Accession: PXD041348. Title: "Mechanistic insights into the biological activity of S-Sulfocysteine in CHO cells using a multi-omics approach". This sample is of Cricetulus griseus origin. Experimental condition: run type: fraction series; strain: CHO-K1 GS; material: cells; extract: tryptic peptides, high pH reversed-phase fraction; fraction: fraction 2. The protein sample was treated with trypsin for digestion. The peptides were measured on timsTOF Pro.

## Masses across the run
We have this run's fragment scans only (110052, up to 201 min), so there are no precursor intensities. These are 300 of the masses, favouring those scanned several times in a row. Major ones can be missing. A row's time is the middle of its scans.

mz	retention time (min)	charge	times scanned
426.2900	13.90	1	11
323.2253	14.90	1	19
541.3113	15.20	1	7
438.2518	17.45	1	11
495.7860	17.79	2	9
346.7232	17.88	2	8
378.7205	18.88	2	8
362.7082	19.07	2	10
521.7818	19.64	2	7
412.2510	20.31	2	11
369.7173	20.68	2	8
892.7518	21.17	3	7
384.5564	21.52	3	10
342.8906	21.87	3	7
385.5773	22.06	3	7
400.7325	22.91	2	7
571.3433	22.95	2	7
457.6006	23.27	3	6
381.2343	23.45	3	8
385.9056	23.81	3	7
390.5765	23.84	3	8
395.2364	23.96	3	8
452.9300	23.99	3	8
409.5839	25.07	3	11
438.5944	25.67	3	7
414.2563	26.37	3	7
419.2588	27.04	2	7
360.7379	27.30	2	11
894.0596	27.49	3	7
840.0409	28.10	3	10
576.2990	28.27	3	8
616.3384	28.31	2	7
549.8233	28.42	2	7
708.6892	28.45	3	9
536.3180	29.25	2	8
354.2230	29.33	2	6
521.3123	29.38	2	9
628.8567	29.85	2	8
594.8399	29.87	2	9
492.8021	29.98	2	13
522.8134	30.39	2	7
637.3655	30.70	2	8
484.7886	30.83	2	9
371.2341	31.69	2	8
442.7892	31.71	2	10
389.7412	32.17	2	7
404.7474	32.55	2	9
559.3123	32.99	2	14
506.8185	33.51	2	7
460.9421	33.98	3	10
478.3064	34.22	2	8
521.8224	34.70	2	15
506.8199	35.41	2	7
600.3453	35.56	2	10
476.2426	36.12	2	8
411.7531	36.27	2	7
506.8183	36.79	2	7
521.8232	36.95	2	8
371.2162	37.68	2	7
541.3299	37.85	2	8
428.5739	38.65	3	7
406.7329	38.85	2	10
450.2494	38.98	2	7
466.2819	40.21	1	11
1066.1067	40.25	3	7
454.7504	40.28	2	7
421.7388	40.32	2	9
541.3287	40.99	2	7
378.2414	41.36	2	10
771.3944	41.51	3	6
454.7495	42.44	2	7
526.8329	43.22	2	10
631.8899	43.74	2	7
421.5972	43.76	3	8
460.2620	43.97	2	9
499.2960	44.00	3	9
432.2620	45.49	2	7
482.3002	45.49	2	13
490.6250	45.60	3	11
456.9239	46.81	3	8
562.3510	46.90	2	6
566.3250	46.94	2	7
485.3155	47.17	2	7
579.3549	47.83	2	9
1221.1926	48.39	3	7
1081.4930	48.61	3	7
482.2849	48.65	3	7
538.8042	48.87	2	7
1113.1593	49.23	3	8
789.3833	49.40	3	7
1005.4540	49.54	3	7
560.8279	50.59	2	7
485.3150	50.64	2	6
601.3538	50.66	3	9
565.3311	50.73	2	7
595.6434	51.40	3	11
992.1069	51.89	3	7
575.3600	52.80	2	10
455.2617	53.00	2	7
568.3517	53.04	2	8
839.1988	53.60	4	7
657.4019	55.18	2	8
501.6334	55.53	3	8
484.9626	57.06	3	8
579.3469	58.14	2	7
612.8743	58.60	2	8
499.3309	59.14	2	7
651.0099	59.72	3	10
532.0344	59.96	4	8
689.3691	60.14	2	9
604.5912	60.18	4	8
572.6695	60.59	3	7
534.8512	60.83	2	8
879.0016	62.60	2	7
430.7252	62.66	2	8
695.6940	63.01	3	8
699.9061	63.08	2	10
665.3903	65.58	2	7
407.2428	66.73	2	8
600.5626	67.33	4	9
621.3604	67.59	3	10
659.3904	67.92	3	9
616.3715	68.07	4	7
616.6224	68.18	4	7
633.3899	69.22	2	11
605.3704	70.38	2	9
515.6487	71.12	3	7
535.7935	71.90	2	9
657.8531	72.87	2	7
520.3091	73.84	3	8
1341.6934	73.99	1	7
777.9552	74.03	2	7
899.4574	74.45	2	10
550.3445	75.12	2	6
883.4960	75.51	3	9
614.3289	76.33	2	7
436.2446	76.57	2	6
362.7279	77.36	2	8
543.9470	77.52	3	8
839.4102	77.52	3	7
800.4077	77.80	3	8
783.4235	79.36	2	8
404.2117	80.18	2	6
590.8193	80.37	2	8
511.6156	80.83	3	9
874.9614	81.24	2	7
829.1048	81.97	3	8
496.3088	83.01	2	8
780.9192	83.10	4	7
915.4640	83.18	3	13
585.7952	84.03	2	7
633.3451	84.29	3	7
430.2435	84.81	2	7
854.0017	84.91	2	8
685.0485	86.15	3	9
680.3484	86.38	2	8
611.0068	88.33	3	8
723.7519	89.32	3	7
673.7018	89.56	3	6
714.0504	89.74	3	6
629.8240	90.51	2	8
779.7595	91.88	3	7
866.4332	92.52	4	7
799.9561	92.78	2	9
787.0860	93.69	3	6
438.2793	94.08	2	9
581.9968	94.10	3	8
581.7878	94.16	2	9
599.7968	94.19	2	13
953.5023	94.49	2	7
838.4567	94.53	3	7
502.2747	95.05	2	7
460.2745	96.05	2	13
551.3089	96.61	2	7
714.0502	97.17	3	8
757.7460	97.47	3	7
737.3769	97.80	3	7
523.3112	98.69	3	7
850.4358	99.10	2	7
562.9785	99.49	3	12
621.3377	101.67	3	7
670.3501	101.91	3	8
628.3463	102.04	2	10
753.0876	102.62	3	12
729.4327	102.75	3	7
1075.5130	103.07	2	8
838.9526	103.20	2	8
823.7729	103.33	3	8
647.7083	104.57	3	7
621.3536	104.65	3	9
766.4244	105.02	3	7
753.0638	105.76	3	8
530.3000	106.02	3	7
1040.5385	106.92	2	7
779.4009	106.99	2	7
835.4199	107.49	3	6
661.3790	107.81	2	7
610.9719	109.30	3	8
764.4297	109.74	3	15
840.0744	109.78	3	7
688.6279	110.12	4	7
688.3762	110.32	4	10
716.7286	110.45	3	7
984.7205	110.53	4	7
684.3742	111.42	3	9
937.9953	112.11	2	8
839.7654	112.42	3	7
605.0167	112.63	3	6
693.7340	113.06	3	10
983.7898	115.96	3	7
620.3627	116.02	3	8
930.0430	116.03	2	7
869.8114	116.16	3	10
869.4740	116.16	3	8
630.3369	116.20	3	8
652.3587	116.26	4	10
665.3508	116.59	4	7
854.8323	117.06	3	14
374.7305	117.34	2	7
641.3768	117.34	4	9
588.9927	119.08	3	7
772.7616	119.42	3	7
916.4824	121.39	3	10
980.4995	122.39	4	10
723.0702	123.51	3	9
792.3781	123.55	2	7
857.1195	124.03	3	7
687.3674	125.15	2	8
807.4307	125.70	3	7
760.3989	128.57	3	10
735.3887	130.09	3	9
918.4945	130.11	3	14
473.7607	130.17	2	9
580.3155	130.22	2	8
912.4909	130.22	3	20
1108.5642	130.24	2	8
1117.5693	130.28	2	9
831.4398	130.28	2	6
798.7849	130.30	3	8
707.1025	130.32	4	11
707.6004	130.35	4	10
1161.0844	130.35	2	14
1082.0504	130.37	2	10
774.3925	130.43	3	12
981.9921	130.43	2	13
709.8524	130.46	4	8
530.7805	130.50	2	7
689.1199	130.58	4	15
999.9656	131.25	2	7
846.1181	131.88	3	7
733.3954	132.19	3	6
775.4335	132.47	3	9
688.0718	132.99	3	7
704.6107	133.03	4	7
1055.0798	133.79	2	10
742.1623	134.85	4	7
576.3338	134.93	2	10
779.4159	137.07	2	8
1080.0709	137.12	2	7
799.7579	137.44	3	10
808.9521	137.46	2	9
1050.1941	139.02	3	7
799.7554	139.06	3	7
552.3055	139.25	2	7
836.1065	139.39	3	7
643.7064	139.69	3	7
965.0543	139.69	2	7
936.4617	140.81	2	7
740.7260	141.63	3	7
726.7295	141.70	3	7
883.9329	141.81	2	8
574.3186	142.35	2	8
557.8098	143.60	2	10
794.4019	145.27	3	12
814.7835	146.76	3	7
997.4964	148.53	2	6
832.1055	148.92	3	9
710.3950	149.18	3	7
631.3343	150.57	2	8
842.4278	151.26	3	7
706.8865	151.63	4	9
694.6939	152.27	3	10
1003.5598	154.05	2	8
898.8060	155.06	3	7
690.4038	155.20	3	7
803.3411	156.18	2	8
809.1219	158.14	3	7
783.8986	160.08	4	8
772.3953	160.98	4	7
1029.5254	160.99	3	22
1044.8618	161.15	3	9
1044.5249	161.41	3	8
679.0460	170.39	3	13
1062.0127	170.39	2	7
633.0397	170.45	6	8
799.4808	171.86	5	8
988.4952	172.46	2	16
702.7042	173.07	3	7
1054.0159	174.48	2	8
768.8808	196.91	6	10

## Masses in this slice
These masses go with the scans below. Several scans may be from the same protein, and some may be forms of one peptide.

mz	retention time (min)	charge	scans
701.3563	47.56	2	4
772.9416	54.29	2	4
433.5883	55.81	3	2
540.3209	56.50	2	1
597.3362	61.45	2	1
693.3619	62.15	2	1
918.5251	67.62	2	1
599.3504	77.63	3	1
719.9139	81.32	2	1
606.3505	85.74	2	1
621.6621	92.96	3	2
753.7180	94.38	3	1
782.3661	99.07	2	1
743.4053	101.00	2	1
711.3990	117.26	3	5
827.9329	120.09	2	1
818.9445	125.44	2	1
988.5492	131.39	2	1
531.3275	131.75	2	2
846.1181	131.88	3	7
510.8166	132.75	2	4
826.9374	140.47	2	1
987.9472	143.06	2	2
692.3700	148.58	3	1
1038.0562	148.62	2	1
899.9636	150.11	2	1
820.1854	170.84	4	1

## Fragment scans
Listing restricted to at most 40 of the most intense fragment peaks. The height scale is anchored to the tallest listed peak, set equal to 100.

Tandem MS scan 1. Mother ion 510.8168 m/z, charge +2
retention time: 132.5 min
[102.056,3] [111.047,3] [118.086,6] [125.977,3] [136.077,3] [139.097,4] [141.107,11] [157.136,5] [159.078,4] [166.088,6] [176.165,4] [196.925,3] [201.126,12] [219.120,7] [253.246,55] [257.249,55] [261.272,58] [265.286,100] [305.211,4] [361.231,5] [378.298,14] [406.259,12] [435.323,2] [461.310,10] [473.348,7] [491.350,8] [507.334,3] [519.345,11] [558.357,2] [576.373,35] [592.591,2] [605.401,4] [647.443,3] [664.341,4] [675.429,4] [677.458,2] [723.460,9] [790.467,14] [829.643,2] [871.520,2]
Candidate peptides: {"[+304.2071]-TLGVDLV": "almost certain, 98%"}
Peak annotations: 118.086 y1, 406.259 b1, 519.345 b2, 576.373 b3, 675.429 b4, 790.467 b5, 558.357 b3-18, 491.350 a2, 647.443 a4, 305.211 cleaved tag

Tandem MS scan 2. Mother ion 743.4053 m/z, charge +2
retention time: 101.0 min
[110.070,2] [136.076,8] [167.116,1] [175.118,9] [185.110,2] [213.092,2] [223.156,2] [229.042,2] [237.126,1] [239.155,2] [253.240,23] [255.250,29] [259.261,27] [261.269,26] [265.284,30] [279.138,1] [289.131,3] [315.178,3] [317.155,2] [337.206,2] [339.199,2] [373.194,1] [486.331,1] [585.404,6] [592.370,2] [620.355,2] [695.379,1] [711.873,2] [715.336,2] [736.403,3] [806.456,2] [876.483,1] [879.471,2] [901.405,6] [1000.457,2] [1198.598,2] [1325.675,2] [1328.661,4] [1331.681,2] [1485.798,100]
Candidate peptides: {"[+304.2071]-SC[+57.0215]YADVVVLR": "more likely than not, 80%"}
Peak annotations: 175.118 y1, 486.331 y4, 585.404 y5, 715.336 b3, 901.405 b5, 1000.457 b6, 1198.598 b8, 1485.798 p, 136.076 immonium Y

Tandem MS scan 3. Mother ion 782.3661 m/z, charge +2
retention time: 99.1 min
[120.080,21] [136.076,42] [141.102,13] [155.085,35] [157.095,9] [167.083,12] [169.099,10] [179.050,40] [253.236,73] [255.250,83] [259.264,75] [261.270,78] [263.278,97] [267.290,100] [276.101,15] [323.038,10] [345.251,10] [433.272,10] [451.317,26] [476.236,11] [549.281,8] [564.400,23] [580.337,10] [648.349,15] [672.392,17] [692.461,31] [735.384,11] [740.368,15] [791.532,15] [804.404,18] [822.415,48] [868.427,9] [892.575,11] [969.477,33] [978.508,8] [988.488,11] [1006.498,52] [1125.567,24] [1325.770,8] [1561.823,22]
Candidate peptides: {"[+304.2071]-QFC[+57.0215]QTVGYPC[+57.0215]": "almost certain, 99%"}
Peak annotations: 179.050 y1, 276.101 y2, 433.272 b1, 580.337 b2, 740.368 b3, 868.427 b4, 969.477 b5, 1125.567 b7, 120.080 immonium F, 136.076 immonium Y

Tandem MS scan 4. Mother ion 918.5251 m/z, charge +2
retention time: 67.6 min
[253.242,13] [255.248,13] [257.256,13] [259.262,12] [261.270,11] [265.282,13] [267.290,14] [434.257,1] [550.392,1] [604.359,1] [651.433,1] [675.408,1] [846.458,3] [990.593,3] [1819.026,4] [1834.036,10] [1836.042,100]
Candidate peptides: {"[+304.2071]-EAVAGNPGGQTVK[+304.2071]": "highly likely, 90%"}
Peak annotations: 550.392 y2, 651.433 y3, 990.593 y7, 434.257 b1, 604.359 b3, 675.408 b4, 846.458 b6, 1836.042 p

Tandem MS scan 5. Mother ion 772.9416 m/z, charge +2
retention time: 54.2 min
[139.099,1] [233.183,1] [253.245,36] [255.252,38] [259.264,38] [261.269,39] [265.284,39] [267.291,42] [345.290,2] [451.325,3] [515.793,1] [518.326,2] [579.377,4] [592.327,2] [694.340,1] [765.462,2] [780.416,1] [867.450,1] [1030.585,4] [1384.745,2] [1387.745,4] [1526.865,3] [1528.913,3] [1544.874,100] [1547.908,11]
Candidate peptides: {"[+304.2071]-SEATSSVQK[+304.2071]": "highly likely, 85%"}
Peak annotations: 451.325 y1, 579.377 y2, 592.327 b3, 780.416 b5, 867.450 b6

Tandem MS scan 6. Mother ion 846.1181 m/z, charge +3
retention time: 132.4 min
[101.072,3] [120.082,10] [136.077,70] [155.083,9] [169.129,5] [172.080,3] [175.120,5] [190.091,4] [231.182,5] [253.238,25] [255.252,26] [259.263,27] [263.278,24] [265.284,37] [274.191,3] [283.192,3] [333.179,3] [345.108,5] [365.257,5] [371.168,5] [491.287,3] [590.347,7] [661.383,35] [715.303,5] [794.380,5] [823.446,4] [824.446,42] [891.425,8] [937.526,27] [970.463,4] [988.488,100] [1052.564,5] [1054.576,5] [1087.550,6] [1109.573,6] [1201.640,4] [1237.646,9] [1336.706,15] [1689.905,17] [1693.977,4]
Candidate peptides: {"[+304.2071]-GEVAYIDGQVLVPPGYGQDVR": "almost certain, 99%"}
Peak annotations: 175.120 y1, 274.191 y2, 794.380 y7, 891.425 y8, 988.488 y9, 1087.550 y10, 491.287 b2, 590.347 b3, 661.383 b4, 824.446 b5, 937.526 b6, 1052.564 b7, 1109.573 b8, 1237.646 b9, 1336.706 b10, 970.463 y9-18, 155.083 internal-PG, 101.072 immonium Q, 136.077 immonium Y

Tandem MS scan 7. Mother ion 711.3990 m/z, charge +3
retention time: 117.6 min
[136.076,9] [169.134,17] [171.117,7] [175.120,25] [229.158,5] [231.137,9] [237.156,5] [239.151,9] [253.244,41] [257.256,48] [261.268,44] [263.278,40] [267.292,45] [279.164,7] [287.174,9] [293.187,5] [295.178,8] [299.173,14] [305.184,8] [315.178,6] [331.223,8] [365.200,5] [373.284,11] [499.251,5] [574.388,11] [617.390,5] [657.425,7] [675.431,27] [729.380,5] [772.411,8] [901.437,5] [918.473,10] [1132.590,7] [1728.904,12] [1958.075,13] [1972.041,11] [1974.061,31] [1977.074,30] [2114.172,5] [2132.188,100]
Candidate peptides: {"[+304.2071]-VLGTPVETIELTEDRR": "highly likely, 90%"}
Peak annotations: 175.120 y1, 331.223 y2, 918.473 y7, 1132.590 y9, 729.380 y12^2, 1728.904 y15, 574.388 b3, 675.431 b4, 1958.075 b15, 901.437 y7-17, 657.425 b4-18, 2132.188 p

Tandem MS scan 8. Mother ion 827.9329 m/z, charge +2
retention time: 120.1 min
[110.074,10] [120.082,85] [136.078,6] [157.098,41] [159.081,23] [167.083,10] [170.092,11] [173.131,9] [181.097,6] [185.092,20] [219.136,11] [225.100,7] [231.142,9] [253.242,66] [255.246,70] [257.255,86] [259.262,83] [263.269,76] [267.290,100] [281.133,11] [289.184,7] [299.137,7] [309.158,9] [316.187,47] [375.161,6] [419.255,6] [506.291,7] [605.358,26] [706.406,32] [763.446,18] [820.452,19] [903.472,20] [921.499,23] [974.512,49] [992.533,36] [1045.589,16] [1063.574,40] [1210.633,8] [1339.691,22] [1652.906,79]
Candidate peptides: {"[+304.2071]-NSVTGGTAAFEPSL": "almost certain, 99%"}
Peak annotations: 219.136 y2, 316.187 y3, 419.255 b1, 506.291 b2, 605.358 b3, 706.406 b4, 820.452 b6, 921.499 b7, 992.533 b8, 1063.574 b9, 1210.633 b10, 1339.691 b11, 974.512 b8-18, 120.082 immonium F

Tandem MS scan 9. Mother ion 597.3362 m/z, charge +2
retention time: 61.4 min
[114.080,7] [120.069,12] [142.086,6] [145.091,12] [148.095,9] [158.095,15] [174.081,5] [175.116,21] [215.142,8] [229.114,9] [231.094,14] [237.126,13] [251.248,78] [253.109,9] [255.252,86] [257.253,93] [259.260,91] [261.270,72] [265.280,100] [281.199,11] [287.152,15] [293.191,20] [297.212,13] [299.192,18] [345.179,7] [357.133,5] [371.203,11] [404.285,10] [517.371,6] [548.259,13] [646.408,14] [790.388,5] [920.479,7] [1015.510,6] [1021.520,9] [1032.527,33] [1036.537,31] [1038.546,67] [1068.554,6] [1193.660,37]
Candidate peptides: {"[+304.2071]-VIEC[+57.0215]NVR": "highly likely, 90%"}
Peak annotations: 175.116 y1, 548.259 y4, 790.388 y6, 404.285 b1, 517.371 b2, 646.408 b3, 920.479 b5, 158.095 y1-17, 371.203 y3-17, 1193.660 p

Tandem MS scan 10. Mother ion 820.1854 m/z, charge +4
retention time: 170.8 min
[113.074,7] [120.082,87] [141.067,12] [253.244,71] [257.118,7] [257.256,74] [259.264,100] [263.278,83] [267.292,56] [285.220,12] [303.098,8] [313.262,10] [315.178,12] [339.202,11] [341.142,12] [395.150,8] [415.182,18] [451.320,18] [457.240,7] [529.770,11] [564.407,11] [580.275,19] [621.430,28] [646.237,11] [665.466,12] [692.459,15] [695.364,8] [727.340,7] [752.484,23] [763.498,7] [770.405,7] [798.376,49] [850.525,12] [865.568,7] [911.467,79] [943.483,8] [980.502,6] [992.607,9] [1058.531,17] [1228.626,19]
Candidate peptides: {"[+304.2071]-C[+57.0215]DFALFLGASSENAGTLGAVAASAAGLK[+304.2071]": "highly likely, 90%"}
Peak annotations: 451.320 y1, 564.407 y2, 621.430 y3, 692.459 y4, 763.498 y5, 850.525 y6, 992.607 y8, 580.275 b2, 727.340 b3, 798.376 b4, 911.467 b5, 1058.531 b6, 1228.626 b8, 120.082 immonium F

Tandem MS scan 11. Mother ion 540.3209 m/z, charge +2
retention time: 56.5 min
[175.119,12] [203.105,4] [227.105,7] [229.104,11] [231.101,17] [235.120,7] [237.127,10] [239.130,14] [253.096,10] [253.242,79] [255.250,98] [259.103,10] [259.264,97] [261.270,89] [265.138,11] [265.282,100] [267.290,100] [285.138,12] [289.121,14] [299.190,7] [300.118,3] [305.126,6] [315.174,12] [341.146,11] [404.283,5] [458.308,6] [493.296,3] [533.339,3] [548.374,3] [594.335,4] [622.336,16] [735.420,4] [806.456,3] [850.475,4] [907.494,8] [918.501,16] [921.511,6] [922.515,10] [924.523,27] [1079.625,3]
Candidate peptides: {"[+304.2071]-STELAVR": "more likely than not, 70%"}
Peak annotations: 175.119 y1, 458.308 y4, 493.296 b2, 622.336 b3, 735.420 b4, 806.456 b5, 594.335 a3

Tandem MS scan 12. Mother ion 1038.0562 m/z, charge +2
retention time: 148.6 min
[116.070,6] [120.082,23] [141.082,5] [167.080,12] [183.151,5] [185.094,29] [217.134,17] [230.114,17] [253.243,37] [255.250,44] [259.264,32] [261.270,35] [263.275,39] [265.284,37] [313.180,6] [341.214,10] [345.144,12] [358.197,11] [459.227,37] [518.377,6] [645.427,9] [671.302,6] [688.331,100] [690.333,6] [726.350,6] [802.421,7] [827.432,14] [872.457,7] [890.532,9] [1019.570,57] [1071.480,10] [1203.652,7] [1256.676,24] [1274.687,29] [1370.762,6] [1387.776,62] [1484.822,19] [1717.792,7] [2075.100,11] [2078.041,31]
Candidate peptides: {"[+304.2071]-LVQSGTEPSALPFVDPN": "almost certain, 99%"}
Peak annotations: 230.114 y2, 345.144 y3, 688.331 y6, 872.457 y8, 645.427 b3, 890.532 b6, 1019.570 b7, 1203.652 b9, 1274.687 b10, 1387.776 b11, 1484.822 b12, 671.302 y6-17, 1256.676 b10-18, 1370.762 b11-17, 2075.100 p, 167.080 internal-PS-18, 185.094 internal-PS, 459.227 internal-PFVD, 120.082 immonium F

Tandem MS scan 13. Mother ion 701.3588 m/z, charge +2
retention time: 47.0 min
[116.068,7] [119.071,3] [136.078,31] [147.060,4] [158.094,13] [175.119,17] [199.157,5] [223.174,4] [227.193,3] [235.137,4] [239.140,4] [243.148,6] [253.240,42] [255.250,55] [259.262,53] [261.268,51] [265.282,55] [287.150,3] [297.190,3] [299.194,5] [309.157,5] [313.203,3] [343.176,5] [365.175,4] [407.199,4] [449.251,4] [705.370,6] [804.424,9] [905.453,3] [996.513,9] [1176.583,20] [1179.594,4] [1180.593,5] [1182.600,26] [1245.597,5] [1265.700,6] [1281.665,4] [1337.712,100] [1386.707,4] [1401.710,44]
Candidate peptides: {"[+304.2071]-QAENGM[+15.9949]YIR": "highly likely, 90%"}
Peak annotations: 175.119 y1, 804.424 b5, 158.094 y1-17, 705.370 y6-64, 905.453 y8-64, 1401.710 p, 136.078 immonium Y

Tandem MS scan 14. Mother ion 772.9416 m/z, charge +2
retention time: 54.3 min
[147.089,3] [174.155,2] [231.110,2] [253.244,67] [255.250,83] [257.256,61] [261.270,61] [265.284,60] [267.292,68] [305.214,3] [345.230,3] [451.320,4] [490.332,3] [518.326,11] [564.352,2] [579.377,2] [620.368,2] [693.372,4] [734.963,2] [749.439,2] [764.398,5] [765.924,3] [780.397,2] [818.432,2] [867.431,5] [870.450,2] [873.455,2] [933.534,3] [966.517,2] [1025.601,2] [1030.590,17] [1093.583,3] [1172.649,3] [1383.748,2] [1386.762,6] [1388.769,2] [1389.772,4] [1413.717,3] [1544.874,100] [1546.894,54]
Same precursor as scan 5 and at about the same time. Shared peaks include scan 5's b6, y1 and y2.
Candidate peptides: {"[+304.2071]-SEATSSVQK[+304.2071]": "more likely than not, 65%"}
Peak annotations: 451.320 y1, 579.377 y2, 693.372 b4, 780.397 b5, 867.431 b6, 966.517 b7, 1544.874 p, 305.214 cleaved tag

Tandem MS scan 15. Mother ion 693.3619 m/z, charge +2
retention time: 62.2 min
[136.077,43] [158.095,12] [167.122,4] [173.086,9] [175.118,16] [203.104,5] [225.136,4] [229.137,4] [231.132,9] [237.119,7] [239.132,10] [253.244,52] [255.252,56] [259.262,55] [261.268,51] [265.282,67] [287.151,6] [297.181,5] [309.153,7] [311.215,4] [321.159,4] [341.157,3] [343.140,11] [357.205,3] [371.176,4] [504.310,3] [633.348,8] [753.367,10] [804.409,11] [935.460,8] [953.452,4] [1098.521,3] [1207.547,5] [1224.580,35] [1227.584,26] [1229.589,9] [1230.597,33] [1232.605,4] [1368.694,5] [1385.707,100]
Candidate peptides: {"[+304.2071]-QAENGMYIR": "almost certain, 99%"}
Peak annotations: 175.118 y1, 753.367 y6, 953.452 y8, 504.310 b2, 633.348 b3, 804.409 b5, 935.460 b6, 1098.521 b7, 158.095 y1-17, 1385.707 p, 136.077 immonium Y

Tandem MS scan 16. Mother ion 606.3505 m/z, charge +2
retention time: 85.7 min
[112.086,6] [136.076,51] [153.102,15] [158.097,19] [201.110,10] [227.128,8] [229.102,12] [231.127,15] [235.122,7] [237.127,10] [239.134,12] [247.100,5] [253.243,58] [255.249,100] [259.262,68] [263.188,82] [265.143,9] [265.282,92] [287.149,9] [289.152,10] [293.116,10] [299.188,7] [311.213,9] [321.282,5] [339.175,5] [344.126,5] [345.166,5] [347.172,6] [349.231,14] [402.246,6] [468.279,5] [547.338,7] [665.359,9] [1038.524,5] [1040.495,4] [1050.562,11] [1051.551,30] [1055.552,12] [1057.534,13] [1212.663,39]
Candidate peptides: none found

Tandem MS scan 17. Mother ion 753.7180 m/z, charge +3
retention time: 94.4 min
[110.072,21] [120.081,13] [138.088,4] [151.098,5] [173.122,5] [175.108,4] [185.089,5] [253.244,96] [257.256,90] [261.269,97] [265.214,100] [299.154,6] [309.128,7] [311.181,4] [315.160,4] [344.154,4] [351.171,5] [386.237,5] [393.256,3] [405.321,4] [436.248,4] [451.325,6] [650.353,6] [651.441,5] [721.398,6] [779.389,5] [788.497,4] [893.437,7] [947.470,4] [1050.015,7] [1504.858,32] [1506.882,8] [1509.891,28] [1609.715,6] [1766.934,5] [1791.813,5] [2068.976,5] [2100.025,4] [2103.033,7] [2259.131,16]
Candidate peptides: {"[+304.2071]-MVDENC[+57.0215]VGFDHTVK[+304.2071]": "highly likely, 90%"}
Peak annotations: 451.325 y1, 651.441 y3, 788.497 y4, 436.248 b1, 650.353 b3, 779.389 b4, 893.437 b5, 386.237 y4-17^2, 1791.813 b13-17, 2259.131 p, 110.072 immonium H, 120.081 immonium F

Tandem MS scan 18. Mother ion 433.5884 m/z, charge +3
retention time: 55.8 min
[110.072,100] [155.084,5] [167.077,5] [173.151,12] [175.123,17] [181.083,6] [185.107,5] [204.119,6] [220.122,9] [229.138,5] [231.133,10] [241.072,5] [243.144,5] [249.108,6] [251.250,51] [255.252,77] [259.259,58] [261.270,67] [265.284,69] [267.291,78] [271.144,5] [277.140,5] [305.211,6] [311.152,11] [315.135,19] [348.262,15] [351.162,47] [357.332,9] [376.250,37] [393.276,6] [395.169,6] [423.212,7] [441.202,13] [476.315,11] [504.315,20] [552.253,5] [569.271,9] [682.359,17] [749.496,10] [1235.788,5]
Candidate peptides: {"[+304.2071]-AQLLEQHR": "more likely than not, 75%"}
Peak annotations: 569.271 y4, 682.359 y5, 376.250 b1, 504.315 b2, 423.212 y3-17, 552.253 y4-17, 348.262 a1, 476.315 a2, 395.169 internal-EQH, 110.072 immonium H

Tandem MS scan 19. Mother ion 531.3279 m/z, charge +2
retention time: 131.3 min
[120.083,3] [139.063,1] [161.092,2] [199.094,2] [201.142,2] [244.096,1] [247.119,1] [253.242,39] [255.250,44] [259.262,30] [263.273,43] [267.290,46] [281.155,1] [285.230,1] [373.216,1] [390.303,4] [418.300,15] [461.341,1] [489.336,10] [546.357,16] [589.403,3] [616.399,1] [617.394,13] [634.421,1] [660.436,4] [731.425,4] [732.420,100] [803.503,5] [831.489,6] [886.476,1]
Candidate peptides: {"[+304.2071]-LAGADVVL": "almost certain, 99%"}
Peak annotations: 418.300 b1, 489.336 b2, 546.357 b3, 617.394 b4, 732.420 b5, 831.489 b6, 390.303 a1, 461.341 a2, 589.403 a4

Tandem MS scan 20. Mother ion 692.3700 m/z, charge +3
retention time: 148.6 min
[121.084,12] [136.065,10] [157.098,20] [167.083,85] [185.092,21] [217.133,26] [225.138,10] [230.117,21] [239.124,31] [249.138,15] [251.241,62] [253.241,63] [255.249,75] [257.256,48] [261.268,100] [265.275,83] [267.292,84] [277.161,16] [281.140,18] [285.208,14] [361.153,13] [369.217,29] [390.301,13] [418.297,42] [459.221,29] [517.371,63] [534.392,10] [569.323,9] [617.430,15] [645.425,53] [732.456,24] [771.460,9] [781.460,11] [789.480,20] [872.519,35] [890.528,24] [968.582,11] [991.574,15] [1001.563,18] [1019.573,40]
Same neutral mass as scan 12, at another charge and at about the same time. Shared peaks include that scan's b3, b6, b7 and y2.
Candidate peptides: {"[+304.2071]-LVQSGTEPSALPFVDPN": "almost certain, 99%"}
Peak annotations: 230.117 y2, 418.297 b1, 517.371 b2, 645.425 b3, 732.456 b4, 789.480 b5, 890.528 b6, 1019.573 b7, 771.460 b5-18, 872.519 b6-18, 1001.563 b7-18, 390.301 a1, 617.430 a3, 991.574 a7, 459.221 internal-PFVD

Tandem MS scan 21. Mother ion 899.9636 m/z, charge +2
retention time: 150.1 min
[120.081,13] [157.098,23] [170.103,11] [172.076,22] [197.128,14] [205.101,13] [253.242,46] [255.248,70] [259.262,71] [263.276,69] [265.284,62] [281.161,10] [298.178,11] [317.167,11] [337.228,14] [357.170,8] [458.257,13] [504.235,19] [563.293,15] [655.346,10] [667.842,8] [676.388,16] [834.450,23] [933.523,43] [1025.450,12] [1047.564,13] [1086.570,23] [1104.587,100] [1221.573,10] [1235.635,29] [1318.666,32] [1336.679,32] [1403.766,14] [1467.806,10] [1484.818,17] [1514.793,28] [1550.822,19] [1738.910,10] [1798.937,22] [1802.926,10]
Candidate peptides: {"[+304.2071]-EELGTVNGMTITMV": "almost certain, 99%"}
Peak annotations: 563.293 b2, 676.388 b3, 834.450 b5, 933.523 b6, 1047.564 b7, 1104.587 b8, 1235.635 b9, 1336.679 b10, 1550.822 b12, 1086.570 b8-18, 1318.666 b10-18, 1798.937 p

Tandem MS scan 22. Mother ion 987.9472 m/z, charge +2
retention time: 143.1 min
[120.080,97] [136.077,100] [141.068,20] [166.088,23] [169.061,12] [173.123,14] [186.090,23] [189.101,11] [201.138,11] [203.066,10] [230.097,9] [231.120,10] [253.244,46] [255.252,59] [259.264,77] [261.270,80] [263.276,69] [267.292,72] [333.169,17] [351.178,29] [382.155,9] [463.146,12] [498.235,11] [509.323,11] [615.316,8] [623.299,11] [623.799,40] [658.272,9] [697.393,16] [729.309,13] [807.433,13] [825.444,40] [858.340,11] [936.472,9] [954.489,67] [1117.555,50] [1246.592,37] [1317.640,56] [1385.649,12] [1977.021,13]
Candidate peptides: {"[+304.2071]-FGSTQEYEAC[+57.0215]FGQF": "almost certain, 99%"}
Peak annotations: 166.088 y1, 498.235 y4, 658.272 y5, 729.309 y6, 858.340 y7, 697.393 b4, 825.444 b5, 954.489 b6, 1117.555 b7, 1246.592 b8, 1317.640 b9, 807.433 b5-18, 936.472 b6-18, 186.090 internal-GQ, 120.080 immonium F, 136.077 immonium Y

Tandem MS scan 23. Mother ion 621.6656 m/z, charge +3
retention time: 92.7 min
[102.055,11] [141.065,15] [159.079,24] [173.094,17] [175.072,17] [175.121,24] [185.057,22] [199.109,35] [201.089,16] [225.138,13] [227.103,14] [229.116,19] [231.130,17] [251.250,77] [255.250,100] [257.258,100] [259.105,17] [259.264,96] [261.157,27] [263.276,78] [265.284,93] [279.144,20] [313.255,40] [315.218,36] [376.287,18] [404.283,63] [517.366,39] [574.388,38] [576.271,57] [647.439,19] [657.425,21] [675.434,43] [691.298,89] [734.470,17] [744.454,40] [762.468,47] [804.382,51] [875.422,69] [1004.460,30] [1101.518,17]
Candidate peptides: {"[+304.2071]-VLGTSPEAIDSAENR": "almost certain, 99%"}
Peak annotations: 175.121 y1, 576.271 y5, 691.298 y6, 804.382 y7, 875.422 y8, 1004.460 y9, 1101.518 y10, 404.283 b1, 517.366 b2, 574.388 b3, 675.434 b4, 762.468 b5, 201.089 y3-17^2, 657.425 b4-18, 744.454 b5-18, 376.287 a1, 647.439 a4, 734.470 a5, 199.109 internal-PE-28, 227.103 internal-PE, 229.116 internal-ID, 102.055 immonium E

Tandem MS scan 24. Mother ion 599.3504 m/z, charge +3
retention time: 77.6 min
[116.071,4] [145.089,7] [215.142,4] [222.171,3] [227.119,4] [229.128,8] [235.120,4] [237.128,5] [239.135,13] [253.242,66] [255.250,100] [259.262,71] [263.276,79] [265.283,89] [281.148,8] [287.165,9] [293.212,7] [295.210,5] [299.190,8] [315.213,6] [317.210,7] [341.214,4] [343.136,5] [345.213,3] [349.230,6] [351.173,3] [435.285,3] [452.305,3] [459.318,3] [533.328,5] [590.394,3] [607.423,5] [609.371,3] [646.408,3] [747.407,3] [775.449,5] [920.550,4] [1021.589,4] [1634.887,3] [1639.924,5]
Candidate peptides: {"[+304.2071]-VELETPTDK[+304.2071]R": "more likely than not, 80%"}
Peak annotations: 607.423 y2, 920.550 y5, 1021.589 y6, 533.328 b2, 646.408 b3, 775.449 b4, 590.394 y2-17

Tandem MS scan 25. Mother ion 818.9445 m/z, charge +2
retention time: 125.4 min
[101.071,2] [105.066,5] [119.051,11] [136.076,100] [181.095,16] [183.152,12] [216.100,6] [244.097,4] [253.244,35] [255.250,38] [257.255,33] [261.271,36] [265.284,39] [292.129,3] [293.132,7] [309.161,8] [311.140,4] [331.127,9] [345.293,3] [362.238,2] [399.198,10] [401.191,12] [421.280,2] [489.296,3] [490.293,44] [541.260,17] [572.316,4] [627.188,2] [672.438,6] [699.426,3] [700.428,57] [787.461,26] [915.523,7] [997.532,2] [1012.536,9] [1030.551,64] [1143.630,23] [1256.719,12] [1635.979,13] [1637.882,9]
Candidate peptides: {"[+304.2071]-GQPLSQDLLYQA": "almost certain, 99%"}
Peak annotations: 362.238 b1, 490.293 b2, 700.428 b4, 787.461 b5, 915.523 b6, 1030.551 b7, 1143.630 b8, 1256.719 b9, 1012.536 b7-18, 672.438 a4, 216.100 internal-SQ, 292.129 internal-YQ, 331.127 internal-SQD, 541.260 internal-PLSQD, 101.071 immonium Q, 136.076 immonium Y

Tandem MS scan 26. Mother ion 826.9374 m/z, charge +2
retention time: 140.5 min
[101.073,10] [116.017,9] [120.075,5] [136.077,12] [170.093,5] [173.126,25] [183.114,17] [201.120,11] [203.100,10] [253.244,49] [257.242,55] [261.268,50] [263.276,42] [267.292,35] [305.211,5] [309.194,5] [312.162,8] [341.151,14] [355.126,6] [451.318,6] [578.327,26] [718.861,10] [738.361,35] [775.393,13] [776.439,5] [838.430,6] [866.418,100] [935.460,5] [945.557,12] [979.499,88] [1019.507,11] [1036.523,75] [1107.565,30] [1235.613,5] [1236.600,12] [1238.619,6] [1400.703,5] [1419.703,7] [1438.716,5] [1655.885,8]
Candidate peptides: {"[+304.2071]-C[+57.0215]LC[+57.0215]QLGAEVTVV": "almost certain, 99%"}
Peak annotations: 578.327 b2, 738.361 b3, 866.418 b4, 979.499 b5, 1036.523 b6, 1107.565 b7, 1236.600 b8, 1019.507 b6-17, 1419.703 b10-17

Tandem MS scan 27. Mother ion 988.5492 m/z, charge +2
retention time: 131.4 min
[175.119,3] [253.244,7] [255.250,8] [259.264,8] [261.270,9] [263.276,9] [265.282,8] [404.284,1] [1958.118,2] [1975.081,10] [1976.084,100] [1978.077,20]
Candidate peptides: {"[+304.2071]-VLGTPVETIELTEDR": "about even, 60%"}
Peak annotations: 175.119 y1, 404.284 b1, 1976.084 p

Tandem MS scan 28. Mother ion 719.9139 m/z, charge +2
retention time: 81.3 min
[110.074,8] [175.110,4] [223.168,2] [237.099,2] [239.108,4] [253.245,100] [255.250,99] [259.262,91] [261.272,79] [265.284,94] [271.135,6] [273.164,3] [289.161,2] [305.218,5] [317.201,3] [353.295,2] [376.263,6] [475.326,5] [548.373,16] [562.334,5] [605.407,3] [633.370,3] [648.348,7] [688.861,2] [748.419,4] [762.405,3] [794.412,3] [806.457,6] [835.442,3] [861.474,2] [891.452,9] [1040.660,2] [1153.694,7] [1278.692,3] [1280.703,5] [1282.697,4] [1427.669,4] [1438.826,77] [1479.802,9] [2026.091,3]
Candidate peptides: {"[+304.2071]-AWAEEPK[+304.2071]": "about even, 45%"}
Peak annotations: 548.373 y2, 806.457 y4, 562.334 b2, 633.370 b3, 762.405 b4, 891.452 b5, 1438.826 p

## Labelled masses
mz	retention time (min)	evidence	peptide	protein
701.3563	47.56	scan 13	[+304.2071]-QAENGM[+15.9949]YIR	Cad
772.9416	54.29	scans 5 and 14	[+304.2071]-SEATSSVQK[+304.2071]	Cad
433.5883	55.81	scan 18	[+304.2071]-AQLLEQHR (uncertain)	Cad, if the peptide is right
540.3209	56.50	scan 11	[+304.2071]-STELAVR (uncertain)	Cad, if the peptide is right
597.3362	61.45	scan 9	[+304.2071]-VIEC[+57.0215]NVR	Cad
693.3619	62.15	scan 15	[+304.2071]-QAENGMYIR	Cad
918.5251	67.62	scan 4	[+304.2071]-EAVAGNPGGQTVK[+304.2071]	Cad
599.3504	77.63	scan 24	[+304.2071]-VELETPTDK[+304.2071]R (uncertain)	Cad, if the peptide is right
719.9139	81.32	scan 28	[+304.2071]-AWAEEPK[+304.2071] (only a guess)	Cad, if the peptide is right
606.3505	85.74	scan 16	no label	-
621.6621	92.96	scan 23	[+304.2071]-VLGTSPEAIDSAENR	Cad
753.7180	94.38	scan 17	[+304.2071]-MVDENC[+57.0215]VGFDHTVK[+304.2071]	Cad
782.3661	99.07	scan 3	[+304.2071]-QFC[+57.0215]QTVGYPC[+57.0215]	Cad
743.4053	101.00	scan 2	[+304.2071]-SC[+57.0215]YADVVVLR (uncertain)	Cad, if the peptide is right
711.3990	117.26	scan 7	[+304.2071]-VLGTPVETIELTEDRR	Cad
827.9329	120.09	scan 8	[+304.2071]-NSVTGGTAAFEPSL	Cad
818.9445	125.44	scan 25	[+304.2071]-GQPLSQDLLYQA	Cad
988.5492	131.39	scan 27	[+304.2071]-VLGTPVETIELTEDR (uncertain)	Cad, if the peptide is right
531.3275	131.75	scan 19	[+304.2071]-LAGADVVL	Cad
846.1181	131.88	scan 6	[+304.2071]-GEVAYIDGQVLVPPGYGQDVR	Cad
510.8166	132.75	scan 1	[+304.2071]-TLGVDLV	Cad
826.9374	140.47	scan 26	[+304.2071]-C[+57.0215]LC[+57.0215]QLGAEVTVV	Cad
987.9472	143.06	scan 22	[+304.2071]-FGSTQEYEAC[+57.0215]FGQF	Cad
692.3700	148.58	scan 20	[+304.2071]-LVQSGTEPSALPFVDPN	Cad
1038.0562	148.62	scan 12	[+304.2071]-LVQSGTEPSALPFVDPN	Cad
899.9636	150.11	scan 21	[+304.2071]-EELGTVNGMTITMV	Cad
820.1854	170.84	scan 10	[+304.2071]-C[+57.0215]DFALFLGASSENAGTLGAVAASAAGLK[+304.2071]	Cad

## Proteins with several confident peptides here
- Scans 1, 3, 4, 5, 6, 7, 8, 9, 10, 12, 13, 15, 17, 19, 20, 21, 22, 23, 25 and 26: 18 peptides of Multifunctional protein CAD (Cad, A0A9J7GDP4). These scans cover residues 138-154, 192-203, 359-371, 501-516, 720-733, 782-795, 855-866, 1034-1048, 1076-1085, 1212-1218, 1229-1235, 1271-1278, 1529-1556, 1790-1810, 2012-2020, 2082-2095, 2169-2182 and 2223-2231 of its 2242 residues. Scans 2, 11, 14, 18, 24, 27 and 28 may belong here too.